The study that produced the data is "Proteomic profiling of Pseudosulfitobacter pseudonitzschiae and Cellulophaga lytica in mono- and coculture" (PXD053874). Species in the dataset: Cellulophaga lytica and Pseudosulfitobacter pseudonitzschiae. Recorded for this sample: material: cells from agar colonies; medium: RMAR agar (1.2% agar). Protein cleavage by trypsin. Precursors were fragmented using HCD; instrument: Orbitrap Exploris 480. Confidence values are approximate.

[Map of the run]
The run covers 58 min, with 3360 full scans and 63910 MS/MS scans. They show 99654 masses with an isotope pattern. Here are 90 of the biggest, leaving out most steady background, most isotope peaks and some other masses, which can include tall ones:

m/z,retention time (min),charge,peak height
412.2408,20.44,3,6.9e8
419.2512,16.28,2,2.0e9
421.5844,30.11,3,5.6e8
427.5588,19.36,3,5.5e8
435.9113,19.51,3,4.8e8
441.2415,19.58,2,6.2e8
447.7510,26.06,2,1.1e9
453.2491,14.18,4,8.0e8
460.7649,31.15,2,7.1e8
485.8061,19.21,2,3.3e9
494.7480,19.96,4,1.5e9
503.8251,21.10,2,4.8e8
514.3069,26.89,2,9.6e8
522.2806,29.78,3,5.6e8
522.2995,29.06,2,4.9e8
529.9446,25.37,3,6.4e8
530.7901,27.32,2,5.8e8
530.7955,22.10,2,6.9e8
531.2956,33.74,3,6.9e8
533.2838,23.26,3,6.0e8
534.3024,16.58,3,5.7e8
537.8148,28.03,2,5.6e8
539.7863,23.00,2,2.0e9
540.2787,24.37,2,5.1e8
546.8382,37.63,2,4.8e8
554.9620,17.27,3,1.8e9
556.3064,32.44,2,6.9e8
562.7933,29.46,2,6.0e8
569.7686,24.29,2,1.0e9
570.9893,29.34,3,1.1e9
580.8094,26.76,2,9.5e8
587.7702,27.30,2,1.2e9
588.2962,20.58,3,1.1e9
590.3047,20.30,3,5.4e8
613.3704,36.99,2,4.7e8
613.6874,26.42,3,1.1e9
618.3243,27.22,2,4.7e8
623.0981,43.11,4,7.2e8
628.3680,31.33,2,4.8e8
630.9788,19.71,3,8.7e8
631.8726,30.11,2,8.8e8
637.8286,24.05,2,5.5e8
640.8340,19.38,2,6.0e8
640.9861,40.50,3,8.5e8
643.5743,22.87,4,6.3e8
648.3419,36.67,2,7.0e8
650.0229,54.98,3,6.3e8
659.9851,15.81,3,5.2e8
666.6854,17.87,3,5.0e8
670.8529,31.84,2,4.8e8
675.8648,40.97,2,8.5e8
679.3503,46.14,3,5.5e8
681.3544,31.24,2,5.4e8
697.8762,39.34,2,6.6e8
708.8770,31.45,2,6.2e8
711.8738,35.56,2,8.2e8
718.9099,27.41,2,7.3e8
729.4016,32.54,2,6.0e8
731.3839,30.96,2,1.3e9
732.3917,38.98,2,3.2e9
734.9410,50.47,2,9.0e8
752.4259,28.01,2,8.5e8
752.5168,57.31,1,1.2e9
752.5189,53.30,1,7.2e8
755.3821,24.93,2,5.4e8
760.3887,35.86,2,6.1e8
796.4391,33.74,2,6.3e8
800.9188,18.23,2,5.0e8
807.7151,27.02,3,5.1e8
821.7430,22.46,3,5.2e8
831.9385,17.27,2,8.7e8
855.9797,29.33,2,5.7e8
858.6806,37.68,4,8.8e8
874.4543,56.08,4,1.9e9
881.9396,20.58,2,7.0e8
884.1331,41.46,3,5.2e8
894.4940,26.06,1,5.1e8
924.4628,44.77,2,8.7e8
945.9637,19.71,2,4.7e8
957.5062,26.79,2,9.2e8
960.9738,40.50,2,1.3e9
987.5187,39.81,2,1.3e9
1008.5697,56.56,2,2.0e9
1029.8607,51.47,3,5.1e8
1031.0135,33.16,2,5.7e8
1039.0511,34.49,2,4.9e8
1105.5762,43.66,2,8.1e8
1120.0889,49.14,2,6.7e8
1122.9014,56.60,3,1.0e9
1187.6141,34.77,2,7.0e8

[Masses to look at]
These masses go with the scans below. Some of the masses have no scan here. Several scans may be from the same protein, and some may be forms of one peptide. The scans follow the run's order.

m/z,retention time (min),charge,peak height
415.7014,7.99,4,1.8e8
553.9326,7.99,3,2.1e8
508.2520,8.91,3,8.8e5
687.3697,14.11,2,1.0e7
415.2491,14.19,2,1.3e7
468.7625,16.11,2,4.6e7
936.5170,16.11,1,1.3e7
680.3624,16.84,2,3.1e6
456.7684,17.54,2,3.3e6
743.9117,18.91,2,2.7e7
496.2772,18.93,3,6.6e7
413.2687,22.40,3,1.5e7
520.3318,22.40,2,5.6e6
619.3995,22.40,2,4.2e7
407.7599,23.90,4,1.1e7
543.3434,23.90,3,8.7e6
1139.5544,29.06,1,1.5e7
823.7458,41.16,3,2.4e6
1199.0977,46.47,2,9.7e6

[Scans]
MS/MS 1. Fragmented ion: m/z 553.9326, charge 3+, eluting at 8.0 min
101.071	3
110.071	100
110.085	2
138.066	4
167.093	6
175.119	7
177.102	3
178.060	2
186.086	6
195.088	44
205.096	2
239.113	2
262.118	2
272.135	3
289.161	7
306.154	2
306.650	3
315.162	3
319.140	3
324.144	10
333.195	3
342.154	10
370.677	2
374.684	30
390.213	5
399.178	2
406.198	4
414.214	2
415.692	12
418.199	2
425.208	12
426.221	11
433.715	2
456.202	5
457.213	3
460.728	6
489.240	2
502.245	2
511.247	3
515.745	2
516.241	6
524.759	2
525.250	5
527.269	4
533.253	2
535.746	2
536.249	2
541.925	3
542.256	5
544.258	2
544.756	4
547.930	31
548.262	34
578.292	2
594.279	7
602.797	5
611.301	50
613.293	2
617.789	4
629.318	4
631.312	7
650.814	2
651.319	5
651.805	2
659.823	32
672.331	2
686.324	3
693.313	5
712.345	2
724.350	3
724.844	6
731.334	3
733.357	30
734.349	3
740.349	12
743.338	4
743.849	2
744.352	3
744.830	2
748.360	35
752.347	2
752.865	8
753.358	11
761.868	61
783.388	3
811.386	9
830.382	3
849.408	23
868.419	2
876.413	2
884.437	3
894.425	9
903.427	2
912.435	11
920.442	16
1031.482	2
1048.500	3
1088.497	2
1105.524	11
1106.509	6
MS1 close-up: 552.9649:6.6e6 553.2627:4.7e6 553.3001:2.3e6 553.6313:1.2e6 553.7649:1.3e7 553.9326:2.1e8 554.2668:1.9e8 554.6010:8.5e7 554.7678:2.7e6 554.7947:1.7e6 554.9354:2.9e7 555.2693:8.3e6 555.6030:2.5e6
Assignment: HGFGGVGQATHGQHNR [99%]
Peak annotations:
175.119 y_1
289.161 y_2
426.221 y_3
611.301 y_5
306.154 y_5++
748.360 y_6
374.684 y_6++
849.408 y_7
425.208 y_7++
920.442 y_8
460.728 y_8++
1048.500 y_9
524.759 y_9++
1105.524 y_10
602.797 y_11++
631.312 y_12++
659.823 y_13++
733.357 y_14++
489.240 y_14+++
761.868 y_15++
195.088 b_2
342.154 b_3
399.178 b_4
456.202 b_5
306.650 b_7++
740.349 b_8
370.677 b_8++
811.386 b_9
406.198 b_9++
912.435 b_10
525.250 b_11++
1106.509 b_12
617.789 b_13++
686.324 b_14++
743.338 b_15++
272.135 y_2-NH3
731.334 y_6-NH3
903.427 y_8-NH3
515.745 y_9-H2O++
544.258 y_10-H2O++
650.814 y_13-H2O++
724.350 y_14-H2O++
724.844 y_14-NH3++
752.865 y_15-H2O++
753.358 y_15-NH3++
324.144 b_3-H2O
594.279 b_7-H2O
894.425 b_10-H2O
1031.482 b_11-H2O
516.241 b_11-H2O++
1088.497 b_12-H2O
544.756 b_12-H2O++
167.093 a_2
783.388 a_9
884.437 a_10
547.930 p-H2O+++
548.262 p-NH3+++
177.102 int(GF-CO)
186.086 int(GQ)
205.096 int(GF)
239.113 int(TH)
262.118 int(GFG)
319.140 int(GFGG)
101.071 immonium Q
110.071 immonium H

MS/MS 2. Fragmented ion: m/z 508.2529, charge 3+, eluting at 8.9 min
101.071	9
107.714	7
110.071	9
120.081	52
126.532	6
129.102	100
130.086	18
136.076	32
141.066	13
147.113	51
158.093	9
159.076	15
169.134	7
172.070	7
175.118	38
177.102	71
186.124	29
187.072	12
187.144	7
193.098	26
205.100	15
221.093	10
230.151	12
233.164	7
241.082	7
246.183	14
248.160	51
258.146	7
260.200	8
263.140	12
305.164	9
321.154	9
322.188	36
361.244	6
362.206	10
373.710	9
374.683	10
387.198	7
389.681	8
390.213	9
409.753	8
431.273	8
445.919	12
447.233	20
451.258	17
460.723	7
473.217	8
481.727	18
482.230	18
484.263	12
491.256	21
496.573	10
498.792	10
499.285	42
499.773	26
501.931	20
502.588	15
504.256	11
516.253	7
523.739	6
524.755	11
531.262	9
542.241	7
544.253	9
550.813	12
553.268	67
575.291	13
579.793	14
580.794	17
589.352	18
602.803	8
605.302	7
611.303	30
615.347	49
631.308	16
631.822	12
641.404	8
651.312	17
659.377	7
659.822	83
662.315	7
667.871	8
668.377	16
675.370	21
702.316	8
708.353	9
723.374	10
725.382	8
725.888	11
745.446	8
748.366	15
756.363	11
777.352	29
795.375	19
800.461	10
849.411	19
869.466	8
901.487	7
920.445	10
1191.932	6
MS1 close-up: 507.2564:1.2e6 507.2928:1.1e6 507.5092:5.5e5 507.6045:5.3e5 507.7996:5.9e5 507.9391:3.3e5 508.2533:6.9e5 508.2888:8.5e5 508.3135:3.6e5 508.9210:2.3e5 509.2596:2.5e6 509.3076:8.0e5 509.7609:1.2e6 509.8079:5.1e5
Against scan 1, the neutral mass is about 137.04 Da lighter. The peaks in common include scan 1's y_6++, y_7, y_8, y_8++, y_9++, y_11++, y_12++ and y_13++.
Assignment: GFGGVGQATHGQHNR [90%]
Peak annotations:
175.118 y_1
611.303 y_5
748.366 y_6
374.683 y_6++
849.411 y_7
920.445 y_8
460.723 y_8++
524.755 y_9++
553.268 y_10++
602.803 y_11++
631.308 y_12++
659.822 y_13++
205.100 b_2
158.093 y_1-NH3
544.253 y_10-H2O++
651.312 y_13-NH3++
177.102 a_2
101.071 immonium Q
110.071 immonium H
120.081 immonium F

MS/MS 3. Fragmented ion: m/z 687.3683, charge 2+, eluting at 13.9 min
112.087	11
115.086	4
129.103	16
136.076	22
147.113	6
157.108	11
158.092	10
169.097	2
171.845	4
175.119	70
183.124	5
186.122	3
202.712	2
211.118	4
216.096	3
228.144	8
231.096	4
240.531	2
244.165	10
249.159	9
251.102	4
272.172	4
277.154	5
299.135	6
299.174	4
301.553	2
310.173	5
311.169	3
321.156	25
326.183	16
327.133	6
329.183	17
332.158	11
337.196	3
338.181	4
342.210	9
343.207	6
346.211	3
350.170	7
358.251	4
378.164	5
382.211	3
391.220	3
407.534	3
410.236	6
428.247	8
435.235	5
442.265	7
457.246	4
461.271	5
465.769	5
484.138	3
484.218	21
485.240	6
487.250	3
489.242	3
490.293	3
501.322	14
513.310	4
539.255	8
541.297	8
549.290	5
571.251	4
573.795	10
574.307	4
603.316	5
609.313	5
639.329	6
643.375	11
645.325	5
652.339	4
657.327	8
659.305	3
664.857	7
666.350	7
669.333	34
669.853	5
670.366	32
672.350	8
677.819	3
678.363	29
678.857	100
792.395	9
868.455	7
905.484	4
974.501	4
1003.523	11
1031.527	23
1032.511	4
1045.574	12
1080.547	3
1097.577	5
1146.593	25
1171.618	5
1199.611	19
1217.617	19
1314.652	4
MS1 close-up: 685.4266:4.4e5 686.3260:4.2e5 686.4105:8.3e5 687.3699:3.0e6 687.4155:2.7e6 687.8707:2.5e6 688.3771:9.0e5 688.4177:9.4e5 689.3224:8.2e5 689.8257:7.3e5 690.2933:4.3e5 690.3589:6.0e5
Assignment: RAPGSIGAASYPAR [99%]
Peak annotations:
175.119 y_1
343.207 y_3
792.395 y_8
905.484 y_9
1146.593 y_12
573.795 y_12++
1217.617 y_13
609.313 y_13++
228.144 b_2
391.220 b_9++
868.455 b_10
1031.527 b_11
1199.611 b_13
157.108 y_1-H2O
158.092 y_1-NH3
326.183 y_3-NH3
489.242 y_4-NH3
974.501 y_10-H2O
1032.511 y_11-NH3
211.118 b_2-NH3
382.211 b_9-H2O++
1003.523 a_11
1171.618 a_13
678.363 p-H2O++
678.857 p-NH3++
169.097 int(AP)
251.102 int(SY)
332.158 int(YPA)
112.087 immonium R-NH3
136.076 immonium Y

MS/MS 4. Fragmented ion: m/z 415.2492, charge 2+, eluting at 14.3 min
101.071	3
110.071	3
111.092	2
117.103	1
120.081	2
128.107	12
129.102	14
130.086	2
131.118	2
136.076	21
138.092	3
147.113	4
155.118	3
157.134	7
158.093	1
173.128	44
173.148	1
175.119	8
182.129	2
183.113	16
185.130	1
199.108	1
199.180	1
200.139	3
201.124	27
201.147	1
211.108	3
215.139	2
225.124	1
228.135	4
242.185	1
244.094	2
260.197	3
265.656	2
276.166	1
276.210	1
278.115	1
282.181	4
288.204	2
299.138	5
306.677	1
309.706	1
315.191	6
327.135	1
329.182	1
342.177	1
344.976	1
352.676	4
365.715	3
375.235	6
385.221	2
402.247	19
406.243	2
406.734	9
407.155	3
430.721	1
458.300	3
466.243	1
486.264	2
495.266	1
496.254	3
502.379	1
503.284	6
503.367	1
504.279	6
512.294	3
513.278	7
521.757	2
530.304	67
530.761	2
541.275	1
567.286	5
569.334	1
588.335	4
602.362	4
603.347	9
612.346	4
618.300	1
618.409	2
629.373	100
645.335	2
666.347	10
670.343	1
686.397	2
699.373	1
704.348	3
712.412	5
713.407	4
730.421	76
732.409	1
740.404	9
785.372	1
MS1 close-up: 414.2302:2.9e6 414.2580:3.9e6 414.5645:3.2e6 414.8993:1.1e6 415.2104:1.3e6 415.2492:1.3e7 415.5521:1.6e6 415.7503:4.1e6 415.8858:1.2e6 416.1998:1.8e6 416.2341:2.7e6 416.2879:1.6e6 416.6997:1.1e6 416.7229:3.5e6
Assignment: VTVQNLR [99%]
Peak annotations:
175.119 y_1
288.204 y_2
402.247 y_3
530.304 y_4
265.656 y_4++
629.373 y_5
315.191 y_5++
730.421 y_6
365.715 y_6++
201.124 b_2
158.093 y_1-NH3
385.221 y_3-NH3
512.294 y_4-H2O
513.278 y_4-NH3
612.346 y_5-NH3
306.677 y_5-NH3++
712.412 y_6-H2O
183.113 b_2-H2O
282.181 b_3-H2O
173.128 a_2
406.243 p-H2O++
406.734 p-NH3++
200.139 int(VQ-CO)
228.135 int(VQ)
329.182 int(TVQ)
342.177 int(VQN)
101.071 immonium Q

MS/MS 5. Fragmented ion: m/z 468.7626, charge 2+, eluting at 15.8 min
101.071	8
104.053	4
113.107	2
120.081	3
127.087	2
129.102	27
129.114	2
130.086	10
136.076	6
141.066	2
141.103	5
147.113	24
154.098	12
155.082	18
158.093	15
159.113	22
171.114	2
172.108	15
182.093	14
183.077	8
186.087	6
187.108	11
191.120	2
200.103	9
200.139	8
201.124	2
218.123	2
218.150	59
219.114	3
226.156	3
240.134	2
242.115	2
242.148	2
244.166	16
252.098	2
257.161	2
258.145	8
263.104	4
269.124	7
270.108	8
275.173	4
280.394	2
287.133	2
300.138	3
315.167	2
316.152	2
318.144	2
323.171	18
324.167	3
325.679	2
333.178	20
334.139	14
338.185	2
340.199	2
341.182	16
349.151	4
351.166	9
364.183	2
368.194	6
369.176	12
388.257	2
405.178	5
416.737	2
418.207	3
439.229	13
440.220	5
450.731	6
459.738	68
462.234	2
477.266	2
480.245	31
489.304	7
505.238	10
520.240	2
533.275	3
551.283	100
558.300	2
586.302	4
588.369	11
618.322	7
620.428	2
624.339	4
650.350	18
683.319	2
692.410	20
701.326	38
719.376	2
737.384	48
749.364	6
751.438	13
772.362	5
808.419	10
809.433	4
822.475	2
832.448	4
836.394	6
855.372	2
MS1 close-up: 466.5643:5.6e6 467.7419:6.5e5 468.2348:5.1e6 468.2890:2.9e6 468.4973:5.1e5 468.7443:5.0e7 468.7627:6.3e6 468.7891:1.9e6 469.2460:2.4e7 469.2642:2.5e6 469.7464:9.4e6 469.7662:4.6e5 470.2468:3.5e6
Assignment: NAYVTIQK [90%]
Peak annotations:
147.113 y_1
275.173 y_2
388.257 y_3
489.304 y_4
588.369 y_5
751.438 y_6
822.475 y_7
186.087 b_2
349.151 b_3
129.102 y_1-H2O
130.086 y_1-NH3
257.161 y_2-H2O
258.145 y_2-NH3
158.093 a_2
101.071 immonium Q
136.076 immonium Y
Probable co-eluting peptide: QASVAFDAK, charge 2, m/z 468.74; its peaks: b_2 200.103, y_2 218.150, b_3 287.133, y_3 333.178, y_4 480.245, y_5 551.283, y_6 650.350, y_7 737.384, y_8 808.419

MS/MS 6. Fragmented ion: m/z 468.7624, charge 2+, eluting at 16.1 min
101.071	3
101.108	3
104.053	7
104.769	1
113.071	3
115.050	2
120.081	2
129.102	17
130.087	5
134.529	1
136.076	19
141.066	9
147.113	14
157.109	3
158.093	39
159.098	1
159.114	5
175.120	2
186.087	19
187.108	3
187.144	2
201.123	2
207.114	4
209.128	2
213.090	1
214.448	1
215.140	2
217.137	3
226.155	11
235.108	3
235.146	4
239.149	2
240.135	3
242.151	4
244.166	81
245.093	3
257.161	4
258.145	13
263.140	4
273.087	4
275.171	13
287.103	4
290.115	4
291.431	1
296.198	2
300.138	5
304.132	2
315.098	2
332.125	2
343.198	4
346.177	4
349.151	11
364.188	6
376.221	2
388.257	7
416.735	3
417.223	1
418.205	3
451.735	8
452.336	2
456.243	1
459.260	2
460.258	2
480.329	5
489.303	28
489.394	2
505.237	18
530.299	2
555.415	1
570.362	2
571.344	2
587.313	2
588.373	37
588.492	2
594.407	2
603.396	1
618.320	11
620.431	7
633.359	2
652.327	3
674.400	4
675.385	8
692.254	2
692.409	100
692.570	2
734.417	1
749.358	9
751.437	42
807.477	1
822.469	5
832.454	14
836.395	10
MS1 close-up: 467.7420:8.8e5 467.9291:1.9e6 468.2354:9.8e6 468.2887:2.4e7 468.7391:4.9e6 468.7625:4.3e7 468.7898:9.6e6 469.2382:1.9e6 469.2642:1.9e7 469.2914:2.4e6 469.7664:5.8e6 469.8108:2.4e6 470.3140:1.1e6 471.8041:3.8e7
The same precursor as scan 5 and at about the same time. Shared peaks include scan 5's b_3, y_1, y_2, y_3, y_4, y_5, y_6 and y_7.
Assignment: NAYVTIQK [99%]
Peak annotations:
147.113 y_1
275.171 y_2
388.257 y_3
489.303 y_4
588.373 y_5
751.437 y_6
376.221 y_6++
822.469 y_7
186.087 b_2
349.151 b_3
129.102 y_1-H2O
130.087 y_1-NH3
257.161 y_2-H2O
258.145 y_2-NH3
570.362 y_5-H2O
571.344 y_5-NH3
332.125 b_3-NH3
158.093 a_2
343.198 int(TIQ)
346.177 int(YVT-H2O)
364.188 int(YVT)
101.071 immonium Q
101.108 immonium K
136.076 immonium Y
Probable co-eluting peptide: VSMLSGGER, charge 2, m/z 468.23; its peaks: y_1 175.120, b_2 187.108, y_4 418.205, y_5 505.237, y_6 618.320, y_7 749.358, y_8 836.395

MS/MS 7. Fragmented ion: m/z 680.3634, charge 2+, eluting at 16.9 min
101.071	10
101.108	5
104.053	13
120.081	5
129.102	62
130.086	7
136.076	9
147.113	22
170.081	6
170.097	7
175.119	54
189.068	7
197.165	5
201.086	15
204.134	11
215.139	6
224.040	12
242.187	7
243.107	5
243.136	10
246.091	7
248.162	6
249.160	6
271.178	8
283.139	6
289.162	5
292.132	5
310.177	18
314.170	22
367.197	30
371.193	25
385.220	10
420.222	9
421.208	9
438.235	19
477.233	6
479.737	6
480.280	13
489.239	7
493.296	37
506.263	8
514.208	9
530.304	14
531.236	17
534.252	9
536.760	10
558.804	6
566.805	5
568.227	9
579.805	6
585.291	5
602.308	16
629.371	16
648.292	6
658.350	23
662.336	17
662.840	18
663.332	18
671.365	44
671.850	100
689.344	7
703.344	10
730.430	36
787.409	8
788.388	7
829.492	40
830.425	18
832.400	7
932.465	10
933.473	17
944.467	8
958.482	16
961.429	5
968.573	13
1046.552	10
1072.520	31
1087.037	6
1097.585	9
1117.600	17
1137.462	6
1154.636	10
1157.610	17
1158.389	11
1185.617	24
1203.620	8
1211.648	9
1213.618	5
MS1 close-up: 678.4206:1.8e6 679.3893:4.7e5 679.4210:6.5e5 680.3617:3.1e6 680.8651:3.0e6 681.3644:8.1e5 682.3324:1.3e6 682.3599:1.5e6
Against scan 4, this peptide measures about 530.23 Da heavier. Recurring here: scan 4's y_1, y_4, y_5 and y_6.
Assignment: MGGERVTVQNLR [99%]
Peak annotations:
175.119 y_1
530.304 y_4
629.371 y_5
730.430 y_6
829.492 y_7
493.296 y_8++
189.068 b_2
246.091 b_3
531.236 b_5
830.425 b_8
958.482 b_9
479.737 b_9++
1072.520 b_10
536.760 b_10++
1185.617 b_11
271.178 y_2-NH3
385.220 y_3-NH3
968.573 y_8-NH3
1097.585 y_9-NH3
1154.636 y_10-NH3
1211.648 y_11-NH3
514.208 b_5-NH3
1157.610 a_11
671.365 p-H2O++
671.850 p-NH3++
243.107 int(QN)
101.071 immonium Q
104.053 immonium M

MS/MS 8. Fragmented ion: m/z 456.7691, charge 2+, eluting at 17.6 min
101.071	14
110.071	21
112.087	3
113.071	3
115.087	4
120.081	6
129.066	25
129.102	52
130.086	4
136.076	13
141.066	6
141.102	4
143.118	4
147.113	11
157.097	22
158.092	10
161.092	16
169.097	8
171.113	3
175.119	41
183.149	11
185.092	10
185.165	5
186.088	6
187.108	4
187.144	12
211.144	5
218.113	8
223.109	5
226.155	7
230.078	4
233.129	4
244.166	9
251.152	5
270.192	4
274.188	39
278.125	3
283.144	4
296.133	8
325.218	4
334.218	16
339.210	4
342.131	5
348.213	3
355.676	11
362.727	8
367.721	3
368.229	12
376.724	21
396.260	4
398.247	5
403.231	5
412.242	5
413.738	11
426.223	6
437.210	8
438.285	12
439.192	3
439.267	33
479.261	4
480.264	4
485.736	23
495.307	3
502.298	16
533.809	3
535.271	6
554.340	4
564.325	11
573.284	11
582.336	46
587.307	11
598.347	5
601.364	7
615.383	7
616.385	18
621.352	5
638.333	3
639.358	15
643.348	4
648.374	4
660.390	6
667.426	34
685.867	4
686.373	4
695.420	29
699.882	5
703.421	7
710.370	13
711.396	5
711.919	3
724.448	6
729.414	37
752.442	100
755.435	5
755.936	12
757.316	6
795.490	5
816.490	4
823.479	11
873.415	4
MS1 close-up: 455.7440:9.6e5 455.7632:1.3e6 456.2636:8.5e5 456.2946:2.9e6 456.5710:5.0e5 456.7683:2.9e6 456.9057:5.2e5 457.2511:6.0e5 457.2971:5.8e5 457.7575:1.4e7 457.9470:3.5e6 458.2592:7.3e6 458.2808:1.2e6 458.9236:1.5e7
Assignment: LRAPGSIGAA [99%]
Peak annotations:
161.092 y_2
218.113 y_3
270.192 b_2
438.285 b_4
495.307 b_5
582.336 b_6
695.420 b_7
348.213 b_7++
752.442 b_8
376.724 b_8++
823.479 b_9
412.242 b_9++
564.325 b_6-H2O
339.210 b_7-H2O++
367.721 b_8-H2O++
554.340 a_6
667.426 a_7
724.448 a_8
112.087 immonium R-NH3

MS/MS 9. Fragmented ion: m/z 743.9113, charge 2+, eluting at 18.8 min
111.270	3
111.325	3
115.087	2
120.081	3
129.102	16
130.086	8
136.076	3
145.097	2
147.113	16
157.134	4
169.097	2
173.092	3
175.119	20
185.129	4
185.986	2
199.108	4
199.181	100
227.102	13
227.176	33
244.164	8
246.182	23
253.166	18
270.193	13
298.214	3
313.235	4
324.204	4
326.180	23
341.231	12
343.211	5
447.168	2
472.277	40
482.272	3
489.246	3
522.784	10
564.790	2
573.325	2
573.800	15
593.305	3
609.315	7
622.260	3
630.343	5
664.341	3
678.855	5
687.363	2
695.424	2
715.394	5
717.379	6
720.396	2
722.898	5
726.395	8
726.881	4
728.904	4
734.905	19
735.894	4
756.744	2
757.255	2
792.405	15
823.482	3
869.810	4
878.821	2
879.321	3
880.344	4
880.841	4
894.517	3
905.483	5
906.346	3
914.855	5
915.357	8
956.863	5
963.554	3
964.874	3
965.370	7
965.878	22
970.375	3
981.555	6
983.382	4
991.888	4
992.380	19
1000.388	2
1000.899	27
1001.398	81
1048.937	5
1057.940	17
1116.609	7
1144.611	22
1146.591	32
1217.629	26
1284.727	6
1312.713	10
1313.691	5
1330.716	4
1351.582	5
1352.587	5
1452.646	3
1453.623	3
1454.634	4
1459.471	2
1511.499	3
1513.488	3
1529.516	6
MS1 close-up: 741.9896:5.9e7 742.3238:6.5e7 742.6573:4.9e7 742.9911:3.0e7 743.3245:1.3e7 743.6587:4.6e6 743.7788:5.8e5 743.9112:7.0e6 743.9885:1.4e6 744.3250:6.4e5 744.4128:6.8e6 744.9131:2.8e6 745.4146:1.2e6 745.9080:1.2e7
Compared with scan 3, this peptide measures about 113.09 Da heavier. Recurring here: scan 3's y_1, y_3, y_8, y_9, y_12, y_12++, y_13 and y_13++. Shifted by that mass: that scan's b_2 to 341.231 (b_3 here), b_10 to 981.555 (b_11 here), b_11 to 1144.611 (b_12 here), b_13 to 1312.713 (b_14 here).
Assignment: LRAPGSIGAASYPAR [99%]
Peak annotations:
175.119 y_1
343.211 y_3
593.305 y_5
664.341 y_6
792.405 y_8
905.483 y_9
1146.591 y_12
573.800 y_12++
1217.629 y_13
609.315 y_13++
687.363 y_14++
270.193 b_2
341.231 b_3
695.424 b_7
823.482 b_9
894.517 b_10
981.555 b_11
1144.611 b_12
1312.713 b_14
326.180 y_3-NH3
489.246 y_4-NH3
564.790 y_12-H2O++
678.855 y_14-NH3++
253.166 b_2-NH3
324.204 b_3-NH3
482.272 b_11-H2O++
313.235 a_3
734.905 p-H2O++
136.076 immonium Y

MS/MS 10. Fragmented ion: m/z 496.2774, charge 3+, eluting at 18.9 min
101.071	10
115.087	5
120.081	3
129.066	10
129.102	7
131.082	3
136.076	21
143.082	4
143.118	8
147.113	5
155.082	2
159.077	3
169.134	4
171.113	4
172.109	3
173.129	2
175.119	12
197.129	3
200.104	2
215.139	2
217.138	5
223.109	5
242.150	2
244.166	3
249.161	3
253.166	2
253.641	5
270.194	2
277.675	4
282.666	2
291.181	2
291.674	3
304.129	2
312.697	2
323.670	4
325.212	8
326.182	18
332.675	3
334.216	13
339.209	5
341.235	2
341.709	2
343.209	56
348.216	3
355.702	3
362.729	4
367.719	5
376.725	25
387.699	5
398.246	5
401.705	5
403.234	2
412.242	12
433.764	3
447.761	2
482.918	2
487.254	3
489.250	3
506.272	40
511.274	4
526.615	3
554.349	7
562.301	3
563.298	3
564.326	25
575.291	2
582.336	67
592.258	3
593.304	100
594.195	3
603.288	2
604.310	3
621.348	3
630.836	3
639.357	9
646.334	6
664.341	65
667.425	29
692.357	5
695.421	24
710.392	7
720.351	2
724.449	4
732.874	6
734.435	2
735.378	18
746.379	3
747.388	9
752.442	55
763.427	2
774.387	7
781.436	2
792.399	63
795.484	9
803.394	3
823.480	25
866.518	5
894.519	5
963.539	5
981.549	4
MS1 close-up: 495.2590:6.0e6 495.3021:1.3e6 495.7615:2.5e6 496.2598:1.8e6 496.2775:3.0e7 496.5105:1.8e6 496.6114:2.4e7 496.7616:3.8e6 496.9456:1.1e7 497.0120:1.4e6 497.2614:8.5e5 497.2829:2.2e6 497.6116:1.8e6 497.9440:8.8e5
Same neutral mass as scan 9, at another charge and at about the same time. Recurring here: that scan's b_9, b_10, b_11, y_1, y_3, y_5, y_6 and y_8.
Assignment: LRAPGSIGAASYPAR [99%]
Peak annotations:
175.119 y_1
343.209 y_3
172.109 y_3++
506.272 y_4
253.641 y_4++
593.304 y_5
664.341 y_6
332.675 y_6++
735.378 y_7
792.399 y_8
270.194 b_2
341.235 b_3
582.336 b_6
291.674 b_6++
695.421 b_7
348.216 b_7++
752.442 b_8
376.725 b_8++
823.480 b_9
412.242 b_9++
894.519 b_10
447.761 b_10++
981.549 b_11
326.182 y_3-NH3
489.250 y_4-NH3
575.291 y_5-H2O
646.334 y_6-H2O
323.670 y_6-H2O++
774.387 y_8-H2O
387.699 y_8-H2O++
253.166 b_2-NH3
564.326 b_6-H2O
282.666 b_6-H2O++
339.209 b_7-H2O++
734.435 b_8-H2O
367.719 b_8-H2O++
403.234 b_9-H2O++
963.539 b_11-H2O
667.425 a_7
724.449 a_8
795.484 a_9
866.518 a_10
101.071 int(GA-CO)
115.087 int(AA-CO)
129.066 int(GA)
131.082 int(AS-CO)
143.082 int(AA)
143.118 int(IG-CO)
155.082 int(PG)
159.077 int(AS)
171.113 int(IG)
200.104 int(GAA)
242.150 int(IGA)
136.076 immonium Y

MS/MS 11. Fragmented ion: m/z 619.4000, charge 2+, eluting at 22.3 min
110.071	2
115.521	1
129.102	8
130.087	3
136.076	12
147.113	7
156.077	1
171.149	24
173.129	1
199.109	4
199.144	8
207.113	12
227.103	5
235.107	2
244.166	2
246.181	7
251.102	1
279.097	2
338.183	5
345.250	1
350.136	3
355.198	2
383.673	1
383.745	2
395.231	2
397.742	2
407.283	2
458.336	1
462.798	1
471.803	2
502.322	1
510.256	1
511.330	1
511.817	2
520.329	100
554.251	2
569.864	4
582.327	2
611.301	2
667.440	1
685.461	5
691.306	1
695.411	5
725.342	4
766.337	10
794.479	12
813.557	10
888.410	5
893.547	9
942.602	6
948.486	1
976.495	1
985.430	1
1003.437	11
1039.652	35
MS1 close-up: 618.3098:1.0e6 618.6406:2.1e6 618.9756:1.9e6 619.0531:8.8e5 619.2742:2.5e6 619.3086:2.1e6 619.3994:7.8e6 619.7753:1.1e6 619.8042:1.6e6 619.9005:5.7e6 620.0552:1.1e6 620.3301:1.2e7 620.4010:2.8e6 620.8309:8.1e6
Assignment: VVPEKNLLVVK [99%]
Peak annotations:
147.113 y_1
246.181 y_2
345.250 y_3
458.336 y_4
685.461 y_6
813.557 y_7
407.283 y_7++
942.602 y_8
471.803 y_8++
1039.652 y_9
520.329 y_9++
569.864 y_10++
199.144 b_2
893.547 b_8
129.102 y_1-H2O
130.087 y_1-NH3
462.798 y_8-H2O++
511.330 y_9-H2O++
511.817 y_9-NH3++
171.149 a_2
199.109 int(PE-CO)
227.103 int(PE)
355.198 int(PEK)
582.327 int(PEKNL)
695.411 int(PEKNLL)

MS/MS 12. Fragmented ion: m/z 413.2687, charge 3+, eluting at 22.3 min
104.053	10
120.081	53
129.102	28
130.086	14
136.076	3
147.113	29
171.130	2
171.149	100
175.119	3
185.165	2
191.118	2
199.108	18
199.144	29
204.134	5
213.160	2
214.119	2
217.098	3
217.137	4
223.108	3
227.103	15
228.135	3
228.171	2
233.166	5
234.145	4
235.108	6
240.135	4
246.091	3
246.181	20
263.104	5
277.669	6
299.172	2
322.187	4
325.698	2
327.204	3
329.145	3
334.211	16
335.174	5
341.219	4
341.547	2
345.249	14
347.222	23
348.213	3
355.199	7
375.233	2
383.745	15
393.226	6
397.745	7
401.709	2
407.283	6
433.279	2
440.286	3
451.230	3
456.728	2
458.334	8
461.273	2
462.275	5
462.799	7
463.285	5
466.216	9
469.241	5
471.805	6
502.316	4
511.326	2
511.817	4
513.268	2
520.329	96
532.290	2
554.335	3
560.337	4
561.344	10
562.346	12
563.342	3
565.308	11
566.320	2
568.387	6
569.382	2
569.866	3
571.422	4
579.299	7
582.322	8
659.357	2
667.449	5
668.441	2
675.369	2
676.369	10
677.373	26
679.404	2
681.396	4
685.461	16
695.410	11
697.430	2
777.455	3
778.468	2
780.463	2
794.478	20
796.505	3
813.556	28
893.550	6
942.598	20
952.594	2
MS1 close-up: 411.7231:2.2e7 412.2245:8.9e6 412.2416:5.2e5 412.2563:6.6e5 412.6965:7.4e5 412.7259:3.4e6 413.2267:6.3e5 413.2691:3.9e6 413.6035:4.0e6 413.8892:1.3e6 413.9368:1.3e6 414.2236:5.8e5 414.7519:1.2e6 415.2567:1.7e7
Same neutral mass as scan 11, in a different charge state and at about the same time. The peaks in common include that scan's y_4, y_6, y_7, y_7++, y_8, y_8++, y_9++ and y_10++.
Assignment: VVPEKNLLVVK [99%]
Peak annotations:
147.113 y_1
246.181 y_2
345.249 y_3
458.334 y_4
571.422 y_5
685.461 y_6
813.556 y_7
407.283 y_7++
942.598 y_8
471.805 y_8++
520.329 y_9++
347.222 y_9+++
569.866 y_10++
199.144 b_2
780.463 b_7
893.550 b_8
129.102 y_1-H2O
130.086 y_1-NH3
228.171 y_2-H2O
668.441 y_6-NH3
462.799 y_8-H2O++
463.285 y_8-NH3++
511.326 y_9-H2O++
511.817 y_9-NH3++
171.149 a_2
185.165 int(LV-CO)
199.108 int(PE-CO)
213.160 int(LV)
227.103 int(PE)
228.135 int(NL)
341.219 int(NLL)
355.199 int(PEK)
440.286 int(NLLV)
469.241 int(PEKN)
582.322 int(PEKNL)
695.410 int(PEKNLL)
Probable co-eluting peptide: GGMIMMGK, charge 2, m/z 412.70; its peaks: y_2 204.134, b_3 246.091, y_3 335.174, y_4 466.216, y_5 579.299

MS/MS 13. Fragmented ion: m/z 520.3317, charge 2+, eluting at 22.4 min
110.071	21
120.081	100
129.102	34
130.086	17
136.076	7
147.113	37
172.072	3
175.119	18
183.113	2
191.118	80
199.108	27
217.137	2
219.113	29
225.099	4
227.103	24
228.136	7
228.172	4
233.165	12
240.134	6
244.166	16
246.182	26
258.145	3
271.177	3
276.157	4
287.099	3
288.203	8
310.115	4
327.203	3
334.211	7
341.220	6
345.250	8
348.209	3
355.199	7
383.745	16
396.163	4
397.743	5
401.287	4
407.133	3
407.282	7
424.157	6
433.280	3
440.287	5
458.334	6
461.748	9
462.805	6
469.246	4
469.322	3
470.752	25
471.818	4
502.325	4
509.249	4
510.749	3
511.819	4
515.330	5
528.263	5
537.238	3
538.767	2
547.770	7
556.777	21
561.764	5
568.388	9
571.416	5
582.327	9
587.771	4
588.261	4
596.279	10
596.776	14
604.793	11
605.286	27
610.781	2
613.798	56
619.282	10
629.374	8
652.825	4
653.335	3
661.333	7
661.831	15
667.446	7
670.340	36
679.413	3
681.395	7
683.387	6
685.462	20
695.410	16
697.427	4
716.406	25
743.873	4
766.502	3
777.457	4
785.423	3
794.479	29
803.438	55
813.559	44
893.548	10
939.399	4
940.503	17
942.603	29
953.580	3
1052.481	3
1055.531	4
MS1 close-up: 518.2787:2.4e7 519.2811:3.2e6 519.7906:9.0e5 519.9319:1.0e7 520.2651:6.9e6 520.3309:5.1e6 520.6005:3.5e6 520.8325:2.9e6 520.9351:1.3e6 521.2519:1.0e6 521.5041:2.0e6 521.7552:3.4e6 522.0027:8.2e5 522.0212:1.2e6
Compared with scan 12, this peptide measures about 198.14 Da lighter. The two peak together, so the shorter may have broken off the longer in the ion source. Shared peaks include that scan's y_2, y_3, y_4, y_5, y_6, y_7, y_7++ and y_8. Moved by the same mass: that scan's b_7 to 582.327 (b_5 here), b_8 to 695.410 (b_6 here).
Assignment: PEKNLLVVK [99%]
Peak annotations:
147.113 y_1
246.182 y_2
345.250 y_3
458.334 y_4
571.416 y_5
685.462 y_6
813.559 y_7
407.282 y_7++
942.603 y_8
227.103 b_2
355.199 b_3
469.246 b_4
582.327 b_5
695.410 b_6
348.209 b_6++
794.479 b_7
397.743 b_7++
893.548 b_8
129.102 y_1-H2O
130.086 y_1-NH3
228.172 y_2-H2O
777.457 b_7-NH3
199.108 a_2
327.203 a_3
511.819 p-NH3++
341.220 int(NLL)
440.287 int(NLLV)

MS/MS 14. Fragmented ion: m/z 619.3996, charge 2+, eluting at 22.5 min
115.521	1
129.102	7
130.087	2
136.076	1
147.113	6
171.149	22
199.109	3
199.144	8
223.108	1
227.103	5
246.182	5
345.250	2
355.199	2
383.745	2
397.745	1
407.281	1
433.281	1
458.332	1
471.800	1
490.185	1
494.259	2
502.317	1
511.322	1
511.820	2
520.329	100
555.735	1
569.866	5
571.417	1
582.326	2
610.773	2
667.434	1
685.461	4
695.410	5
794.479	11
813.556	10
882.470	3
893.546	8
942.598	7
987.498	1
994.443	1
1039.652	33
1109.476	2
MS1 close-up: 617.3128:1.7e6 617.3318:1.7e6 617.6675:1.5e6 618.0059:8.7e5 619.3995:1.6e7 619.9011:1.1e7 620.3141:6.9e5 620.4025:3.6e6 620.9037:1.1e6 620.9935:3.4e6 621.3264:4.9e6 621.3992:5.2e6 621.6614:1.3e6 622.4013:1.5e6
Same neutral mass as scan 12, in a different charge state and at about the same time. The peaks in common include that scan's y_5, y_6, y_7, y_7++, y_8, y_8++, y_9++ and y_10++.
Assignment: VVPEKNLLVVK [99%]
Peak annotations:
147.113 y_1
246.182 y_2
345.250 y_3
458.332 y_4
571.417 y_5
685.461 y_6
813.556 y_7
407.281 y_7++
942.598 y_8
471.800 y_8++
1039.652 y_9
520.329 y_9++
569.866 y_10++
199.144 b_2
893.546 b_8
129.102 y_1-H2O
130.087 y_1-NH3
511.322 y_9-H2O++
511.820 y_9-NH3++
171.149 a_2
199.109 int(PE-CO)
227.103 int(PE)
355.199 int(PEK)
582.326 int(PEKNL)
695.410 int(PEKNLL)

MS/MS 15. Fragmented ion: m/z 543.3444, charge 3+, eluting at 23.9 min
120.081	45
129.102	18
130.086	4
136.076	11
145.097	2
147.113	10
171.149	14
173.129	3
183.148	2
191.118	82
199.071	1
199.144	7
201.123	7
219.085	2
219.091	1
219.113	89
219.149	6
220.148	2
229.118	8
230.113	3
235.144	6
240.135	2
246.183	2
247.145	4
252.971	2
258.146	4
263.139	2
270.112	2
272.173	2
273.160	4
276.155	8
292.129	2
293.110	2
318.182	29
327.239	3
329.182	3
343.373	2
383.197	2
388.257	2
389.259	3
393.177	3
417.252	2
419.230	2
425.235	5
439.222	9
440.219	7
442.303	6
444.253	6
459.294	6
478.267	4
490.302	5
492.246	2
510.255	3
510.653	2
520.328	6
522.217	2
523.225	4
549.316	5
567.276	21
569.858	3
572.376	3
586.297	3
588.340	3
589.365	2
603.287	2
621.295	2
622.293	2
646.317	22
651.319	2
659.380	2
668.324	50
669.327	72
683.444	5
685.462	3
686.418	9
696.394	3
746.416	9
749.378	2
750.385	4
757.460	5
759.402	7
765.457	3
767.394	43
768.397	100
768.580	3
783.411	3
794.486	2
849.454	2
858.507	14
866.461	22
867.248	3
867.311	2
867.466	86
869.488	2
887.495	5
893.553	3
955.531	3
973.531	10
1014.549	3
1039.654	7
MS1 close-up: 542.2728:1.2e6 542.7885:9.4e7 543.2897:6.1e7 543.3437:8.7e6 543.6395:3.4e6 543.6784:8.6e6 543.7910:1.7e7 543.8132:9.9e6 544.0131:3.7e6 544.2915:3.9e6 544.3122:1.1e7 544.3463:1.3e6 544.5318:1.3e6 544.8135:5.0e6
Relative to scan 11, this peptide measures about 390.23 Da heavier. The peaks in common include scan 11's y_1, y_2, y_6, y_9, y_9++ and y_10++. Moved by the same mass: scan 11's b_2 to 589.365 (b_5 here).
Assignment: VYKVVPEKNLLVVK [90%]
Peak annotations:
147.113 y_1
246.183 y_2
173.129 y_3++
685.462 y_6
1039.654 y_9
520.328 y_9++
569.858 y_10++
683.444 y_12++
263.139 b_2
490.302 b_4
589.365 b_5
686.418 b_6
129.102 y_1-H2O
130.086 y_1-NH3
327.239 y_3-H2O
235.144 a_2
136.076 immonium Y
Probable co-eluting peptide: AFVVTGAYEK, charge 2, m/z 542.79; its peaks: b_2 219.113, y_2 276.155, b_3 318.182, b_4 417.252, y_4 510.255, y_5 567.276, y_6 668.324, y_7 767.394, y_8 866.461

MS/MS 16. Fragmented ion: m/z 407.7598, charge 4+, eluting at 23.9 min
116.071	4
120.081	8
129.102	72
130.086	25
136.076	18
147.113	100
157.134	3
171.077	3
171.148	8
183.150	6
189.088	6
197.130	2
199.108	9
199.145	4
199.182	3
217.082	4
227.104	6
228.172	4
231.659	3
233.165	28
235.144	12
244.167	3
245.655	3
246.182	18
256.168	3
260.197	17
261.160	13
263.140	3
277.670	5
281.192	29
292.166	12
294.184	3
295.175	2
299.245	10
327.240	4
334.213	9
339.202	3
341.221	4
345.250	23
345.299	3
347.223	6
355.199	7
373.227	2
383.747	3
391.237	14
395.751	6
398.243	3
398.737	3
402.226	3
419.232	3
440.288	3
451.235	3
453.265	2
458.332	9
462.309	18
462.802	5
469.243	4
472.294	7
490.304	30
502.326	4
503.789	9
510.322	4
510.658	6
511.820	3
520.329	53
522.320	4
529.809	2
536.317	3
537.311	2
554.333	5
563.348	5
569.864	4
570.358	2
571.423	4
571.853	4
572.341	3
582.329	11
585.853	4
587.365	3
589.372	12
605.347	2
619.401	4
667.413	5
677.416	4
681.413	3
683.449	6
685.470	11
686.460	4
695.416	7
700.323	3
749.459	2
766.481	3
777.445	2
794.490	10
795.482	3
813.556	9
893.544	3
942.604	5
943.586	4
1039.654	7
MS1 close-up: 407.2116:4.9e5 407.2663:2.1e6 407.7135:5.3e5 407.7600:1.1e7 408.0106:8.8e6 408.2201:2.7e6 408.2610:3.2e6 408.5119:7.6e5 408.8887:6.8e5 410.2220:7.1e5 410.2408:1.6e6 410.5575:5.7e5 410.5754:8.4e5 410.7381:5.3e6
Same neutral mass as scan 15, in a different charge state and at about the same time. Recurring here: scan 15's b_5, y_1, y_2, y_6, y_9, y_9++, y_10++ and y_12++.
Assignment: VYKVVPEKNLLVVK [99%]
Peak annotations:
147.113 y_1
246.182 y_2
345.250 y_3
458.332 y_4
571.423 y_5
685.470 y_6
813.556 y_7
942.604 y_8
1039.654 y_9
520.329 y_9++
347.223 y_9+++
569.864 y_10++
619.401 y_11++
683.449 y_12++
510.322 y_13+++
263.140 b_2
391.237 b_3
490.304 b_4
245.655 b_4++
589.372 b_5
585.853 b_10++
129.102 y_1-H2O
130.086 y_1-NH3
228.172 y_2-H2O
327.240 y_3-H2O
462.802 y_8-H2O++
511.820 y_9-NH3++
373.227 b_3-H2O
472.294 b_4-H2O
572.341 b_5-NH3
235.144 a_2
462.309 a_4
171.148 int(VV-CO)
197.130 int(VP)
199.108 int(PE-CO)
199.145 int(VV)
227.104 int(PE)
292.166 int(YK)
341.221 int(NLL)
355.199 int(PEK)
440.288 int(NLLV)
469.243 int(PEKN)
582.329 int(PEKNL)
136.076 immonium Y
510.658 y_13+++ isotope

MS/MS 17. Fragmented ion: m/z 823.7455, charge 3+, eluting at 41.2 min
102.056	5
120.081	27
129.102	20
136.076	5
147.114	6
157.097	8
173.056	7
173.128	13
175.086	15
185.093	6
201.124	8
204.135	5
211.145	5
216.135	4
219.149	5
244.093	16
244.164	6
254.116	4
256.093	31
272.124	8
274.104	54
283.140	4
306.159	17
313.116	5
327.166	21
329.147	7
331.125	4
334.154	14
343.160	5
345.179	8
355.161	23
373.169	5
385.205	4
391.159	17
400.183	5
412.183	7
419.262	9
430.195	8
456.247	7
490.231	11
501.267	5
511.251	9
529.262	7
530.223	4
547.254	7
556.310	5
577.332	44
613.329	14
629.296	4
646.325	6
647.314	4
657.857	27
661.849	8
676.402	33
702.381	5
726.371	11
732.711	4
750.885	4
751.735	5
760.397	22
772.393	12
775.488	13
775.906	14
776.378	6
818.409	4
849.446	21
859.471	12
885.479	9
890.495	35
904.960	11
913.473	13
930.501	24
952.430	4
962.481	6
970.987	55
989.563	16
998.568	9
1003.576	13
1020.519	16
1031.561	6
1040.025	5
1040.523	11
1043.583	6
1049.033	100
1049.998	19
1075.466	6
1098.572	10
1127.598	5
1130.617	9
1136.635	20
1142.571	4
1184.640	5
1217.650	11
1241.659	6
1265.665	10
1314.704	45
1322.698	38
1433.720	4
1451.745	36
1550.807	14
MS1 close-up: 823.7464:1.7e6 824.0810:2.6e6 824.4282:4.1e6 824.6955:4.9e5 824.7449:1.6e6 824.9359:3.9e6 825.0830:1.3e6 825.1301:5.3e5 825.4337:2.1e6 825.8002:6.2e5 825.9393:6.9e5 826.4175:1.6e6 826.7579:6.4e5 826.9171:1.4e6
Assignment: GDTVGVDQFVEGEFVDVVGTSKGK [99%]
Peak annotations:
147.114 y_1
204.135 y_2
419.262 y_4
577.332 y_6
676.402 y_7
890.495 y_9
989.563 y_10
1136.635 y_11
1265.665 y_12
1322.698 y_13
661.849 y_13++
1451.745 y_14
726.371 y_14++
1550.807 y_15
775.906 y_15++
849.446 y_16++
913.473 y_17++
970.987 y_18++
1020.519 y_19++
1049.033 y_20++
1098.572 y_21++
732.711 y_21+++
173.056 b_2
274.104 b_3
373.169 b_4
430.195 b_5
529.262 b_6
129.102 y_1-H2O
1433.720 y_14-H2O
904.960 y_17-NH3++
962.481 y_18-NH3++
1040.025 y_20-H2O++
1040.523 y_20-NH3++
256.093 b_3-H2O
355.161 b_4-H2O
412.183 b_5-H2O
511.251 b_6-H2O
345.179 a_4
501.267 a_6
157.097 int(VG)
173.128 int(TV-CO)
201.124 int(TV)
216.135 int(SK)
244.093 int(DQ)
272.124 int(GVD)
343.160 int(VDQ)
391.159 int(DQF)
400.183 int(GVDQ)
490.231 int(VDQF)
102.056 immonium E
120.081 immonium F

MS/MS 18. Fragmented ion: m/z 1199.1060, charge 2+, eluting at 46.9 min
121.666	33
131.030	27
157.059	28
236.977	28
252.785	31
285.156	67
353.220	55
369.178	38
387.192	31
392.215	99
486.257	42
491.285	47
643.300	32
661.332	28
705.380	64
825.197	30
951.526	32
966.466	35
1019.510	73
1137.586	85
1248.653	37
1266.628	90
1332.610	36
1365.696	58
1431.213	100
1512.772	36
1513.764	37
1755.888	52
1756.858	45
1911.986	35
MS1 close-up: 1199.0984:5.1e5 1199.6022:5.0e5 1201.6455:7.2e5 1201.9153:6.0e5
Assignment: LGDTVGVDQFVEGEFVDVVGTSK [90%]
Peak annotations:
392.215 y_4
491.285 y_5
705.380 y_7
951.526 y_9
1137.586 y_11
1266.628 y_12
1365.696 y_13
1512.772 y_14
387.192 b_4
486.257 b_5
369.178 b_4-H2O
1513.764 y_14 isotope

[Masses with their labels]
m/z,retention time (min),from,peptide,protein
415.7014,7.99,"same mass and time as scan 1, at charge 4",HGFGGVGQATHGQHNR,rplC
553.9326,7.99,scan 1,HGFGGVGQATHGQHNR,rplC
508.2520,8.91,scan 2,GFGGVGQATHGQHNR,rplC
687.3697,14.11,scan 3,RAPGSIGAASYPAR,rplC
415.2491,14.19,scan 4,VTVQNLR,rplC
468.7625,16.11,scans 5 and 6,NAYVTIQK,rplC
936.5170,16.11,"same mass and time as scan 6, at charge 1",NAYVTIQK,rplC
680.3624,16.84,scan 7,MGGERVTVQNLR,rplC
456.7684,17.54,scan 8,LRAPGSIGAA,rplC
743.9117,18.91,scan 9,LRAPGSIGAASYPAR,rplC
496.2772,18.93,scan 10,LRAPGSIGAASYPAR,rplC
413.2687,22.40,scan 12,VVPEKNLLVVK,rplC
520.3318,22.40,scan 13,PEKNLLVVK,rplC
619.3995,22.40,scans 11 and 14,VVPEKNLLVVK,rplC
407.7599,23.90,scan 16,VYKVVPEKNLLVVK,rplC
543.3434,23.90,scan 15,VYKVVPEKNLLVVK,rplC
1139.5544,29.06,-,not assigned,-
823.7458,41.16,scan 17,GDTVGVDQFVEGEFVDVVGTSKGK,rplC
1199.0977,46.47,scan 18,LGDTVGVDQFVEGEFVDVVGTSK,rplC

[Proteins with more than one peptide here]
- Scans 1, 2, 3, 4, 5, 6, 7, 8, 9, 10, 11, 12, 13, 14, 15, 16, 17 and 18: 13 peptides of Large ribosomal subunit protein uL3 (rplC, F0REZ2). These scans cover residues 91-115, 124-154, 165-190 and 198-205 of its 205 residues.